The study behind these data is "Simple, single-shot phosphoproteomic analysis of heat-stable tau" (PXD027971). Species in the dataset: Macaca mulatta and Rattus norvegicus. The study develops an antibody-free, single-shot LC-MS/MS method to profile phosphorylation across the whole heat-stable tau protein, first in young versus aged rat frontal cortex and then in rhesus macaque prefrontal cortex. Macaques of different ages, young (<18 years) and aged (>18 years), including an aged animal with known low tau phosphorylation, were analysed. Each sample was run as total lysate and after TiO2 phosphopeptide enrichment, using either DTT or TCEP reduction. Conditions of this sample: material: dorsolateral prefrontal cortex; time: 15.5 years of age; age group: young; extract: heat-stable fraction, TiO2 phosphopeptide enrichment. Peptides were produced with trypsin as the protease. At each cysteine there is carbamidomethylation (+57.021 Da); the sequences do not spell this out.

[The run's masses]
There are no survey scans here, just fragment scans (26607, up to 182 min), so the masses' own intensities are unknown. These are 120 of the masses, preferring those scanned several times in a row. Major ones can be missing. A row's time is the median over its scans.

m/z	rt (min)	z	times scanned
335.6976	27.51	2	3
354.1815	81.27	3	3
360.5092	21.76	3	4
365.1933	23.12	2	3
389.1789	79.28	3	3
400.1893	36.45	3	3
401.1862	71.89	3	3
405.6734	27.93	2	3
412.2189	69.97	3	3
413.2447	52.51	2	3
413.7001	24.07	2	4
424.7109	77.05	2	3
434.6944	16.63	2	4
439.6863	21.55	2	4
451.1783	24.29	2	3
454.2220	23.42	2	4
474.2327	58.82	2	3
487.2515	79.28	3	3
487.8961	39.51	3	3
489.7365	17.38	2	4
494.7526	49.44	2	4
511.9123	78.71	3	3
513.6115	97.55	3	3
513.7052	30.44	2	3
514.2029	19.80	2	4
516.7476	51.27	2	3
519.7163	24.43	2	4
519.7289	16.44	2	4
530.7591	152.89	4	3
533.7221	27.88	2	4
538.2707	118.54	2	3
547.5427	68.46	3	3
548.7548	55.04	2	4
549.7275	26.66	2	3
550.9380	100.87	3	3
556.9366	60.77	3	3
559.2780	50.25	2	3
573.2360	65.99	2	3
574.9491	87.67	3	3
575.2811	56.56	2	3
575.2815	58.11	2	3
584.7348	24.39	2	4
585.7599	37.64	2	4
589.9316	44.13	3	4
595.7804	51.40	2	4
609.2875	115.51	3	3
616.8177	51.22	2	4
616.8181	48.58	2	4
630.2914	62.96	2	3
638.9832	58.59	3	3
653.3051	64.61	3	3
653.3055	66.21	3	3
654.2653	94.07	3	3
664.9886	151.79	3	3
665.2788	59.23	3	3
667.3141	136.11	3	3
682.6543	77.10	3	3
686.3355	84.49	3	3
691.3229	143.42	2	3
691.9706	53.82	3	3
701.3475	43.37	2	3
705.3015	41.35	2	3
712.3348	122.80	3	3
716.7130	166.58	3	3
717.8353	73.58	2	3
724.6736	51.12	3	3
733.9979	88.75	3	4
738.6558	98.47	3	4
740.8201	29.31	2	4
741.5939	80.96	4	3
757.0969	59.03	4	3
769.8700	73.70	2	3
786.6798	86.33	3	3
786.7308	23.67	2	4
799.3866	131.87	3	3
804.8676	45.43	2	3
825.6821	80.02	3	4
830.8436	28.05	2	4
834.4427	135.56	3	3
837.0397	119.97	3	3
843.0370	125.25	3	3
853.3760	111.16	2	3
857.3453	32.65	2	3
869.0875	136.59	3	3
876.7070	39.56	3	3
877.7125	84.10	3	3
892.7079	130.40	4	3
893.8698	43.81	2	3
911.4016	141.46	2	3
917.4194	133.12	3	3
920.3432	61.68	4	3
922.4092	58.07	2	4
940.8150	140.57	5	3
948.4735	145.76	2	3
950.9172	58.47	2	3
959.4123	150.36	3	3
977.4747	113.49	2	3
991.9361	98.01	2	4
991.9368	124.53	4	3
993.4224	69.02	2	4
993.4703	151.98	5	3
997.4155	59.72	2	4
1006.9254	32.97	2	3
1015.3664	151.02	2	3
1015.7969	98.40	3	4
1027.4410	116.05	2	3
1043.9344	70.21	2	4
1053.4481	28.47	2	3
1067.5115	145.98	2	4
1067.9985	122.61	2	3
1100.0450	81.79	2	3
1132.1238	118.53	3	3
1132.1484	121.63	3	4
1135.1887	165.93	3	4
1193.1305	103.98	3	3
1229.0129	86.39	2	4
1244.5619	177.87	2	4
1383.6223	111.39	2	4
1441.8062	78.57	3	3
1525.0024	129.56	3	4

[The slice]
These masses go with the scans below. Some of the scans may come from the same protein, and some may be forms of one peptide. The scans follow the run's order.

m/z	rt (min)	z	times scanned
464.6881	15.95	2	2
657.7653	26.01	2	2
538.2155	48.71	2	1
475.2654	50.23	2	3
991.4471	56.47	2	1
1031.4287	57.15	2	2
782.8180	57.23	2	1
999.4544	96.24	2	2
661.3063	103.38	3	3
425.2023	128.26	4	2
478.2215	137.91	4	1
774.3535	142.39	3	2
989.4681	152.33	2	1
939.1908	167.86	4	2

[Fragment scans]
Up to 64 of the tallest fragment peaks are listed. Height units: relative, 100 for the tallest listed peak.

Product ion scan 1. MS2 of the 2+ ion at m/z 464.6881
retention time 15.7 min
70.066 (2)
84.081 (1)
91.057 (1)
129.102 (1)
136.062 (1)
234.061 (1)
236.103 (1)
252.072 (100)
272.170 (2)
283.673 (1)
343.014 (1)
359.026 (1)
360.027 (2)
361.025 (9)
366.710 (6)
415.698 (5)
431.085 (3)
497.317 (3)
Sequences that fit:
* S(ph)PS(ph)PKPR (fairly high, 90%)
Explained peaks: 70.066 P immonium, 84.081 K-NH3 immonium, 272.170 y_2, 283.673 y_5-H3PO4 2+, 415.698 precursor-H3PO4 2+, 497.317 y_4

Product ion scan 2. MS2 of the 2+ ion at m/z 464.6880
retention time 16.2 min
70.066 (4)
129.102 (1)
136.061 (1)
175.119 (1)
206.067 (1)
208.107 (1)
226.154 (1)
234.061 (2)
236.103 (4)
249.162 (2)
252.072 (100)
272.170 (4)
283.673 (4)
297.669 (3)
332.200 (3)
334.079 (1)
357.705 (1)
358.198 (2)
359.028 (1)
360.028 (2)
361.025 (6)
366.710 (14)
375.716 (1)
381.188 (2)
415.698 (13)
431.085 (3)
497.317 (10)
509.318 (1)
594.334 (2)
Sequences that fit:
* S(ph)PS(ph)PKPR (high, 99%)
Explained peaks: 70.066 P immonium, 175.119 y_1, 249.162 y_4 2+, 272.170 y_2, 283.673 y_5-H3PO4 2+, 332.200 y_6-H3PO4 2+, 334.079 b_3-H3PO4, 381.188 y_6 2+, 415.698 precursor-H3PO4 2+, 497.317 y_4

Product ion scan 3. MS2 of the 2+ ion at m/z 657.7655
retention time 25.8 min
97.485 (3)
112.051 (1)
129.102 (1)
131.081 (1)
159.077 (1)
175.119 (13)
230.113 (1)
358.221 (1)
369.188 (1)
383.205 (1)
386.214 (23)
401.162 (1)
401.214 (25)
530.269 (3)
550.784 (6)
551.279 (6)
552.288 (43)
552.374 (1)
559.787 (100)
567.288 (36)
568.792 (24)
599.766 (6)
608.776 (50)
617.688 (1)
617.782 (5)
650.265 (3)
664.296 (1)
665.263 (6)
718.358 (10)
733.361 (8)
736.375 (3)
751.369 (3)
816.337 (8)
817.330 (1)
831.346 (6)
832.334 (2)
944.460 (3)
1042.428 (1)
Sequences that fit:
* SAARPS(ph)PS(ph)PER (high, 99%)
Explained peaks: 131.081 a_2, 159.077 b_2, 175.119 y_1, 230.113 b_3, 358.221 a_4, 369.188 b_4-NH3, 383.205 y_3-H2O, 386.214 b_4, 401.214 y_3, 552.288 b_6-H3PO4, 567.288 y_5-H3PO4, 608.776 precursor-H3PO4 2+, 650.265 b_6, 665.263 y_5, 816.337 b_8-H3PO4, 831.346 y_7-H3PO4, 1042.428 b_10-H3PO4

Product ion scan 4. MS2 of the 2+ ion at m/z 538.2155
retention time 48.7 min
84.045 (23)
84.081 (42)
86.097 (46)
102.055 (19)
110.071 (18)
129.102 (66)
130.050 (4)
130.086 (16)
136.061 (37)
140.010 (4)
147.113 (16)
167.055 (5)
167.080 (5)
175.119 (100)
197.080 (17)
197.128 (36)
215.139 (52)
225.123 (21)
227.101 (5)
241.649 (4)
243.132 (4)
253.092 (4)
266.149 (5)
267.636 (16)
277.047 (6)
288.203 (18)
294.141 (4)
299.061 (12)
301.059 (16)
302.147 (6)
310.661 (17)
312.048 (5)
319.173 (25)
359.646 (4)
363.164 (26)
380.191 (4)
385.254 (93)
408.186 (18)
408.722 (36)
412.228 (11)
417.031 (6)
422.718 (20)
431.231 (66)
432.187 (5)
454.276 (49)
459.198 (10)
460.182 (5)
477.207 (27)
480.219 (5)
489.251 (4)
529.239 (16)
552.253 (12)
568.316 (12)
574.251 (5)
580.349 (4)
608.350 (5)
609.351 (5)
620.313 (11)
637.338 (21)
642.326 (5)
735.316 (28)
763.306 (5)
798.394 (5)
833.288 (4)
Sequences that fit:
* ELS(ph)NS(ph)PLR (high, 99%)
Explained peaks: 84.045 E-H2O immonium, 86.097 L/I immonium, 102.055 a_1, 175.119 y_1, 215.139 a_2, 225.123 b_2-H2O, 243.132 b_2, 288.203 y_2, 385.254 y_3, 454.276 y_4-H3PO4, 552.253 y_4, 568.316 y_5-H3PO4, 735.316 y_6-H3PO4, 833.288 y_6

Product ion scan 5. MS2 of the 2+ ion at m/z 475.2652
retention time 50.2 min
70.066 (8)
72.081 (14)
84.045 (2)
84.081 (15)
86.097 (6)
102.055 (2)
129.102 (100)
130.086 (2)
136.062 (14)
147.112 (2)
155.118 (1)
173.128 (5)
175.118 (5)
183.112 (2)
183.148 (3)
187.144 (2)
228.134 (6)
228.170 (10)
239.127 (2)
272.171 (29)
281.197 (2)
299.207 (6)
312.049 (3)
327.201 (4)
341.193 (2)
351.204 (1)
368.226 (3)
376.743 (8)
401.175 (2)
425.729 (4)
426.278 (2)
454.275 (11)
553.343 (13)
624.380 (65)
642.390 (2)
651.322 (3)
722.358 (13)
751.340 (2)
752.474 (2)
Sequences that fit:
* VKAVIS(ph)PR (high, 99%)
Explained peaks: 70.066 P immonium, 72.081 V immonium, 84.081 K-NH3 immonium, 86.097 L/I immonium, 175.118 y_1, 228.170 b_2, 272.171 y_2, 281.197 b_3-H2O, 299.207 b_3, 341.193 y_3-H3PO4, 376.743 y_7-H3PO4 2+, 425.729 y_7 2+, 426.278 precursor-H3PO4 2+, 454.275 y_4-H3PO4, 553.343 y_5-H3PO4, 624.380 y_6-H3PO4, 651.322 y_5, 722.358 y_6, 752.474 y_7-H3PO4

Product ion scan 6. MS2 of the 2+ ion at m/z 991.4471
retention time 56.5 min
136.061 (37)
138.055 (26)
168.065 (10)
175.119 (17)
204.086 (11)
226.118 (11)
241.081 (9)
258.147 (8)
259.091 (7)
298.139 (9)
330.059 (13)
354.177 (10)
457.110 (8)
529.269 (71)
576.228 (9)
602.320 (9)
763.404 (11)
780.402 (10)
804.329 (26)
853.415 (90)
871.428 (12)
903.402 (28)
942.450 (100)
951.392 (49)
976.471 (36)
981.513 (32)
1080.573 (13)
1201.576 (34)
Sequences that fit:
* SGSSQELDVKPSAS(ph)PQER (medium, 80%)
* SGSSQELDVKPS(ph)ASPQER (very low, 10%)
Explained peaks for the leading candidate: 175.119 y_1, 226.118 int. PQ, 529.269 y_4, 576.228 b_6, 804.329 b_8, 853.415 y_8-H3PO4, 903.402 b_9, 942.450 precursor-H3PO4 2+, 951.392 y_8, 981.513 y_9-H3PO4, 1080.573 y_10-H3PO4

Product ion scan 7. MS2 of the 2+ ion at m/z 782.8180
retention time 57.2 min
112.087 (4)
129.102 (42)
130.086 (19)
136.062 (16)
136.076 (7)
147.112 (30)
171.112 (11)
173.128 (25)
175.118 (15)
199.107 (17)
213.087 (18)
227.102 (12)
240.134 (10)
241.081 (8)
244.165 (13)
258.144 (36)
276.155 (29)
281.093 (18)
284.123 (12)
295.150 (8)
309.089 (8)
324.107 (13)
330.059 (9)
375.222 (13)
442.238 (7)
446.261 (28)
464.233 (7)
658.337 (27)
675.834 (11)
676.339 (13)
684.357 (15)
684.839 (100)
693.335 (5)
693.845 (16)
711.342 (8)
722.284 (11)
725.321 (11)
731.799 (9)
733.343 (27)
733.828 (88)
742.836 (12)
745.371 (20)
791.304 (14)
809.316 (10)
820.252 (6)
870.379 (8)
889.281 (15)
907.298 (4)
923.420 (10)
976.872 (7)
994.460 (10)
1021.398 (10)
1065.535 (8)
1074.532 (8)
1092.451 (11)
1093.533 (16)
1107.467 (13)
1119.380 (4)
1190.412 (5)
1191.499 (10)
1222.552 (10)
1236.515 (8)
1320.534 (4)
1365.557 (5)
Sequences that fit:
* RS(ph)S(ph)SELSPDAVEK (medium, 80%)
* RS(ph)SS(ph)ELSPDAVEK (very low, 15%)
* RSS(ph)S(ph)ELSPDAVEK (very low, 5%)
Explained peaks for the leading candidate: 112.087 R-NH3 immonium, 129.102 y_1-H2O, 130.086 y_1-NH3, 147.112 y_1, 258.144 y_2-H2O, 276.155 y_2, 284.123 int. PDA, 324.107 b_2, 375.222 y_3, 446.261 y_4, 658.337 y_6, 722.284 b_6-H3PO4, 733.828 precursor-H3PO4 2+, 745.371 y_7, 809.316 b_7-H3PO4, 820.252 b_6, 889.281 b_7-H2O, 907.298 b_7, 1021.398 b_9-H3PO4, 1074.532 y_10, 1119.380 b_9, 1190.412 b_10, 1191.499 b_11-H3PO4, 1320.534 b_12-H3PO4

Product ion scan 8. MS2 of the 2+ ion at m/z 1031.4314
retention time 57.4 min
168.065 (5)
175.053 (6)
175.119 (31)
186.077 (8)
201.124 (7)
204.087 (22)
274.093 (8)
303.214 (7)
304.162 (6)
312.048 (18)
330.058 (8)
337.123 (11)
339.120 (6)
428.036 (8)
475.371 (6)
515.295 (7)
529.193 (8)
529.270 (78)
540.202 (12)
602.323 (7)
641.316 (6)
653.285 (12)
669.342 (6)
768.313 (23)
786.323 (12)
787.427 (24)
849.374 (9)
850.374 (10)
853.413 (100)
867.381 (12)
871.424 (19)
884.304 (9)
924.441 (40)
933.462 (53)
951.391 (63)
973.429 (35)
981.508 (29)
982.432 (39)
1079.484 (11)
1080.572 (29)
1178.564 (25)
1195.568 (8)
Sequences that fit:
* S(ph)GSSQELDVKPSAS(ph)PQER (low, 55%)
* SGSS(ph)QELDVKPSAS(ph)PQER (very low, 15%)
* SGS(ph)SQELDVKPSAS(ph)PQER (very low, 15%)
Explained peaks for the leading candidate: 175.119 y_1, 304.162 y_2, 529.270 y_4, 669.342 y_6-H3PO4, 786.323 b_8-H3PO4, 853.413 y_8-H3PO4, 867.381 y_15-NH3 2+, 884.304 b_8, 951.391 y_8, 981.508 y_9-H3PO4, 982.432 precursor-H3PO4 2+, 1079.484 y_9, 1080.572 y_10-H3PO4, 1178.564 y_10

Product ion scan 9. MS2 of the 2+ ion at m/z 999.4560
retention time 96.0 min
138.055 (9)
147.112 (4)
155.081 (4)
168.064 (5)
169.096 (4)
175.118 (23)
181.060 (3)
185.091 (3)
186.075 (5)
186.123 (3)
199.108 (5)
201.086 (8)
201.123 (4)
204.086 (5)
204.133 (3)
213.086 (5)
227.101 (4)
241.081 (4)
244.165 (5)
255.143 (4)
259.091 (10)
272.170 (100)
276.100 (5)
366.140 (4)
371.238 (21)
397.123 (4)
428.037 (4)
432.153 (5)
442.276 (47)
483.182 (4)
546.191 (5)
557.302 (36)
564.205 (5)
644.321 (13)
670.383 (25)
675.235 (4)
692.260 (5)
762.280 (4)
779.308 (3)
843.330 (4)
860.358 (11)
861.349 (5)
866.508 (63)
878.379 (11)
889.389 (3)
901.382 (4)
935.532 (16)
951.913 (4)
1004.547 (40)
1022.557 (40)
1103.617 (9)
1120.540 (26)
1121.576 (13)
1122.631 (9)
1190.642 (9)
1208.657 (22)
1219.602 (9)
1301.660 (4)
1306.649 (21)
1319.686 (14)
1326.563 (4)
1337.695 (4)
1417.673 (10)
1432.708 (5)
Sequences that fit:
* AGM(ox)SSNQSVSS(ph)PVLDAVPR (high, 98%)
Explained peaks: 175.118 y_1, 255.143 y_2-NH3, 272.170 y_2, 276.100 b_3, 371.238 y_3, 432.153 b_5-H2O, 442.276 y_4, 546.191 b_6-H2O, 557.302 y_5, 564.205 b_6, 670.383 y_6, 675.235 b_7-NH3, 692.260 b_7, 762.280 b_8-NH3, 860.358 b_9-H2O, 861.349 b_9-NH3, 866.508 y_8, 935.532 y_9-H3PO4, 1022.557 y_10-H3PO4, 1120.540 y_10, 1208.657 y_12-H3PO4, 1219.602 y_11, 1306.649 y_12, 1417.673 y_13-NH3

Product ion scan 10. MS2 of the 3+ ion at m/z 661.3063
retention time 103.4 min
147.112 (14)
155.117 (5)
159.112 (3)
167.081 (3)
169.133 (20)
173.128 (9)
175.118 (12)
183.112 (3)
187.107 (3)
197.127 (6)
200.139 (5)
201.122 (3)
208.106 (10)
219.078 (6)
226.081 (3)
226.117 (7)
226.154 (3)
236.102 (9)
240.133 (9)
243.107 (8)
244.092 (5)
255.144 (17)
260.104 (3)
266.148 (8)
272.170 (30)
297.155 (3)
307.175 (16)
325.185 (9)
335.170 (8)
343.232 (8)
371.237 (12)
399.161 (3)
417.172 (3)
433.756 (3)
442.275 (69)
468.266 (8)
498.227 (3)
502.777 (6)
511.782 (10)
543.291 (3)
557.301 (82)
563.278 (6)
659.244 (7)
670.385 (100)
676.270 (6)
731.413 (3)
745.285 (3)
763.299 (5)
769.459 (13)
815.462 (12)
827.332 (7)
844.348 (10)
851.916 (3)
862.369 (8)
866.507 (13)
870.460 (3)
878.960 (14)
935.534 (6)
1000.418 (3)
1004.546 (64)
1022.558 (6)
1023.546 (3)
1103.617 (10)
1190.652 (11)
Compared with scan 9, the neutral mass is about 16.00 Da lighter. Shared peaks include that scan's y_1, y_2, y_3, y_4, y_5, y_6 and y_8. Shifted by that mass: that scan's b_3 to 260.104, b_7 to 676.270.
Sequences that fit:
* AGMSSNQSVSS(ph)PVLDAVPR (high, 98%)
Explained peaks: 159.112 int. SV-CO, 169.133 int. PV-CO, 175.118 y_1, 187.107 int. SV, 197.127 int. PV, 219.078 int. MS, 243.107 int. NQ, 255.144 y_2-NH3, 260.104 b_3, 272.170 y_2, 371.237 y_3, 417.172 int. SSNQ, 433.756 y_8 2+, 442.275 y_4, 468.266 y_9-H3PO4 2+, 511.782 y_10-H3PO4 2+, 557.301 y_5, 659.244 b_7-NH3, 670.385 y_6, 676.270 b_7, 745.285 b_8-H2O, 763.299 b_8, 769.459 y_7, 862.369 b_9, 866.507 y_8, 935.534 y_9-H3PO4, 1022.558 y_10-H3PO4

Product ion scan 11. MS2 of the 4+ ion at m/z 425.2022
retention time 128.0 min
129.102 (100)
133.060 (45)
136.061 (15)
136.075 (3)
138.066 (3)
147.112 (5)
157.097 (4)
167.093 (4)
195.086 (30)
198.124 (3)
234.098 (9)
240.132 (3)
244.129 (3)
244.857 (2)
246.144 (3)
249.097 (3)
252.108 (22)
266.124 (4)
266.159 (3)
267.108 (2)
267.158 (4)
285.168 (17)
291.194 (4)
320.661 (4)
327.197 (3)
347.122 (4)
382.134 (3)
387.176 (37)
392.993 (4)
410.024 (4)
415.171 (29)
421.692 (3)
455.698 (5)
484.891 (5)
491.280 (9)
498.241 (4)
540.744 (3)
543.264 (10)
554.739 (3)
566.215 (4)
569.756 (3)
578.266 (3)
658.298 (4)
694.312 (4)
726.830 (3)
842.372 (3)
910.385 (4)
Sequences that fit:
* HGGYKPSDEHKTDLN (high, 99%)
Explained peaks: 133.060 y_1, 136.075 Y immonium, 167.093 a_2, 195.086 b_2, 234.098 b_3-H2O, 246.144 y_2, 249.097 int. EH-H2O, 252.108 b_3, 266.159 int. HK, 267.108 int. EH, 320.661 b_6 2+, 382.134 int. DEH, 387.176 a_4, 415.171 b_4, 421.692 b_8 2+, 484.891 b_13 3+, 543.264 b_5, 554.739 b_10 2+, 566.215 int. PSDEH, 569.756 y_10-NH3 2+, 578.266 y_10 2+, 694.312 int. PSDEHK, 726.830 b_13 2+, 842.372 b_8

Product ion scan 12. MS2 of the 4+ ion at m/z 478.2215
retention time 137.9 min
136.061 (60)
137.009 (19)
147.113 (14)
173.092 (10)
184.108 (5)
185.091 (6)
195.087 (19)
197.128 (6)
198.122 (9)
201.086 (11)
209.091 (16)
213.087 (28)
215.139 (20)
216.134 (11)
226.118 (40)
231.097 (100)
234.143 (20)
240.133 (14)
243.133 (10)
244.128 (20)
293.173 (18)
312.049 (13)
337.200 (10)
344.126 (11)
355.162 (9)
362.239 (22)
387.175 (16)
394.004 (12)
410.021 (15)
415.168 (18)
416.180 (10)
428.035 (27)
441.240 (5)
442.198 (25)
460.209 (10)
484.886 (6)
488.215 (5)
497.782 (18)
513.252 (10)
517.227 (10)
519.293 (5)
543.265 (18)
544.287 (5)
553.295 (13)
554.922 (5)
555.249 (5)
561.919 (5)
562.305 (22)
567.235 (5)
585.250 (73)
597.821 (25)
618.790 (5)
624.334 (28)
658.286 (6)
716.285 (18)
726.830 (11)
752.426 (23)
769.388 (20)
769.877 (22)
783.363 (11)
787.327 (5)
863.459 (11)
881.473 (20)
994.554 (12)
Relative to scan 11, the neutral mass is about 212.08 Da heavier. Recurring here: that scan's b_2, b_4, b_5, b_13 2+ and b_13 3+.
Sequences that fit:
* HGGYKPSDEHKTDLNPD (fairly high, 85%)
Explained peaks: 195.087 b_2, 213.087 y_2-H2O, 231.097 y_2, 387.175 a_4, 415.168 b_4, 484.886 b_13 3+, 543.265 b_5, 618.790 b_11 2+, 726.830 b_13 2+, 783.363 b_14 2+

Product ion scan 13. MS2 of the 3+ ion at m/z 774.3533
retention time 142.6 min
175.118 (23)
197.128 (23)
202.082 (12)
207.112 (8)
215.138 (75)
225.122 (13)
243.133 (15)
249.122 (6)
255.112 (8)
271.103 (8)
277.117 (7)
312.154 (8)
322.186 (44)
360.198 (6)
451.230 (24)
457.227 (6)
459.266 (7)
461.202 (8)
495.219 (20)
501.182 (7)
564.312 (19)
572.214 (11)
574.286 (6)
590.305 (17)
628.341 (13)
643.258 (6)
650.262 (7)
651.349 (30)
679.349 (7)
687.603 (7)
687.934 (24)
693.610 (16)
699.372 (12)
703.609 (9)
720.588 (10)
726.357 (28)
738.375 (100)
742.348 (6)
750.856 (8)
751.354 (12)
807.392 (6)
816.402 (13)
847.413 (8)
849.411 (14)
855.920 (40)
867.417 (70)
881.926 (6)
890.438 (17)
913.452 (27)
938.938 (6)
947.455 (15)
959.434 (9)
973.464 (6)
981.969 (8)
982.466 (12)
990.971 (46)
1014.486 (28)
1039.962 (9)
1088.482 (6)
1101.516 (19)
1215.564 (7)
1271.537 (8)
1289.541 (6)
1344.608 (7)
Sequences that fit:
* ELSNS(ph)PLRENSFESSLEFR (high, 99%)
Explained peaks: 175.118 y_1, 202.082 int. SN, 215.138 a_2, 225.122 b_2-H2O, 243.133 b_2, 249.122 int. FE-CO, 277.117 int. FE, 312.154 b_3-H2O, 322.186 y_2, 451.230 y_3, 564.312 y_4, 651.349 y_5, 738.375 y_6, 742.348 y_12-NH3 2+, 750.856 y_12 2+, 751.354 y_12 2+ isotope, 807.392 y_13 2+, 847.413 y_14-NH3 2+, 849.411 y_7-H2O, 855.920 y_14 2+, 867.417 y_7, 890.438 y_15-H3PO4 2+, 947.455 y_16-H3PO4 2+, 959.434 b_8-H2O, 990.971 y_17-H3PO4 2+, 1014.486 y_8, 1039.962 y_17 2+, 1088.482 b_9-H2O, 1101.516 y_9, 1215.564 y_10, 1289.541 b_11-H2O, 1344.608 y_11

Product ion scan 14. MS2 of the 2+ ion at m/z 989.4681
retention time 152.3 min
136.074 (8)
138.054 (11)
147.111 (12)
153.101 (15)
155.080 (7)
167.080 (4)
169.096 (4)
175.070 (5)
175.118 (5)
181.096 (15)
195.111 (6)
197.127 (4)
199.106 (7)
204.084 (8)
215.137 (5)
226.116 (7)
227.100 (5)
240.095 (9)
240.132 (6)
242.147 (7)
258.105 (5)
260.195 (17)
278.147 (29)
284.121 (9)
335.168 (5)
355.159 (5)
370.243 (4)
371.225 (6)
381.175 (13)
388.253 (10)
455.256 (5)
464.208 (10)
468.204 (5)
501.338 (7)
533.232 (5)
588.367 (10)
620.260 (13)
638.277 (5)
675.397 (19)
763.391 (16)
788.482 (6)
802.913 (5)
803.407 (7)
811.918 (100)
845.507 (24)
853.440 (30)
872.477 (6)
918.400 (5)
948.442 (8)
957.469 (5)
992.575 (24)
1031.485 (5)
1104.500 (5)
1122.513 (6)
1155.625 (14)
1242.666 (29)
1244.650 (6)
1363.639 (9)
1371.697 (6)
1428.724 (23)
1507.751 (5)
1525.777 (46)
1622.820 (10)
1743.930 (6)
Sequences that fit:
* SST(ph)PPGESYFGLSSLQLK (fairly high, 90%)
Explained peaks: 136.074 Y immonium, 147.111 y_1, 155.080 int. PG, 175.070 b_2, 195.111 int. PP, 242.147 int. LQ, 258.105 b_3-H3PO4, 260.195 y_2, 284.121 int. PGE, 355.159 b_4-H3PO4, 370.243 y_3-H2O, 371.225 y_3-NH3, 381.175 int. PPGE, 388.253 y_3, 468.204 int. PPGES, 501.338 y_4, 588.367 y_5, 638.277 b_7-H3PO4, 675.397 y_6, 763.391 y_14 2+, 788.482 y_7, 802.913 y_15-H2O 2+, 803.407 y_15-NH3 2+, 811.918 y_15 2+, 845.507 y_8, 853.440 y_16-H3PO4 2+, 992.575 y_9, 1155.625 y_10, 1242.666 y_11, 1371.697 y_12, 1428.724 y_13, 1507.751 y_14-H2O, 1525.777 y_14, 1622.820 y_15

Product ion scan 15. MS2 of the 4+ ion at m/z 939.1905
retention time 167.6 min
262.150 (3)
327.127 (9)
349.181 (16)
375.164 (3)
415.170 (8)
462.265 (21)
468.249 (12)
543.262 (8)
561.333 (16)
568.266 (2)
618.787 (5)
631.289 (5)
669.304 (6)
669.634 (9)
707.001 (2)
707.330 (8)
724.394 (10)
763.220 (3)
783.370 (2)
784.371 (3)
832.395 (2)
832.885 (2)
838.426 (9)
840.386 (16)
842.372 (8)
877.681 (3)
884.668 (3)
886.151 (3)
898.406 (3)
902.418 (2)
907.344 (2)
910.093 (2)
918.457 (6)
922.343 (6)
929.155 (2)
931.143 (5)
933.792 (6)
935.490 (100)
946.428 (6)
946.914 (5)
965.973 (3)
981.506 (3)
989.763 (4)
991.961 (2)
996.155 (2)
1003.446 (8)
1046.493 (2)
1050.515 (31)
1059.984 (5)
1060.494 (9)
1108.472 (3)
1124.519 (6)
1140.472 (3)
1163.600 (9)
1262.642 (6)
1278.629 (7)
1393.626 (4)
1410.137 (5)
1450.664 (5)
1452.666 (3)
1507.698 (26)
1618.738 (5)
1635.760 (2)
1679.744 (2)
Compared with scan 12, this peptide measures about 1843.88 Da heavier. Shared peaks include that scan's b_4, b_5, b_11 2+ and b_14 2+.
Sequences that fit:
* HGGYKPSDEHKTDLNPDNLQGGDDLDPNYVLSSR (high, 99%)
Explained peaks: 262.150 y_2, 327.127 int. NPD, 349.181 y_3, 375.164 int. PNY, 415.170 b_4, 462.265 y_4, 468.249 y_8 2+, 543.262 b_5, 561.333 y_5, 568.266 int. PDNLQ, 618.787 b_11 2+, 631.289 b_17 3+, 669.304 b_12 2+, 707.001 b_19 3+, 724.394 y_6, 783.370 b_14 2+, 838.426 y_7, 840.386 b_15 2+, 842.372 b_8, 918.457 y_8-NH3, 935.490 y_8, 946.428 b_17 2+, 1003.446 b_18 2+, 1050.515 y_9, 1059.984 b_19 2+, 1060.494 b_19 2+ isotope, 1108.472 b_10, 1163.600 y_10, 1278.629 y_11, 1410.137 b_26 2+, 1450.664 y_13, 1452.666 b_13, 1507.698 y_14, 1618.738 y_15-NH3, 1635.760 y_15

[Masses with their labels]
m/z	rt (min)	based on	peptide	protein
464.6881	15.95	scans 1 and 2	S(ph)PS(ph)PKPR	SRRM2
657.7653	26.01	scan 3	SAARPS(ph)PS(ph)PER	SRRM2
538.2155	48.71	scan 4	ELS(ph)NS(ph)PLR	SRRM2
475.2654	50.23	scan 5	VKAVIS(ph)PR	SRRM2
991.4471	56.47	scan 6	SGSSQELDVKPSAS(ph)PQER (site uncertain)	SRRM2
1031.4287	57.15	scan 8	S(ph)GSSQELDVKPSAS(ph)PQER (site uncertain)	SRRM2
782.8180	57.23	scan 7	RS(ph)S(ph)SELSPDAVEK (site uncertain)	SRRM2
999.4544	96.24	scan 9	AGM(ox)SSNQSVSS(ph)PVLDAVPR	SRRM2
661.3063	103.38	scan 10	AGMSSNQSVSS(ph)PVLDAVPR	SRRM2
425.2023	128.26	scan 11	HGGYKPSDEHKTDLN	CKB
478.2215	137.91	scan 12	HGGYKPSDEHKTDLNPD	CKB
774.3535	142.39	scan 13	ELSNS(ph)PLRENSFESSLEFR	SRRM2
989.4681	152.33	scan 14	SST(ph)PPGESYFGLSSLQLK	SRRM2
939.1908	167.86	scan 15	HGGYKPSDEHKTDLNPDNLQGGDDLDPNYVLSSR	CKB

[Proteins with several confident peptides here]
- Scans 1, 2, 3, 4, 5, 6, 7, 8, 9, 10, 13 and 14: 9 peptides of Serine/arginine repetitive matrix 2 (SRRM2, A0A1D5RIX1). These scans cover residues 346-356, 919-926, 1041-1058, 1316-1334, 1381-1412, 1539-1556 and 1762-1768 of its 2752 residues.
- Scans 11, 12 and 15: 3 peptides of Creatine kinase B-type (CKB, A0A1D5RHN0). These scans cover residues 109-142 of its 393 residues.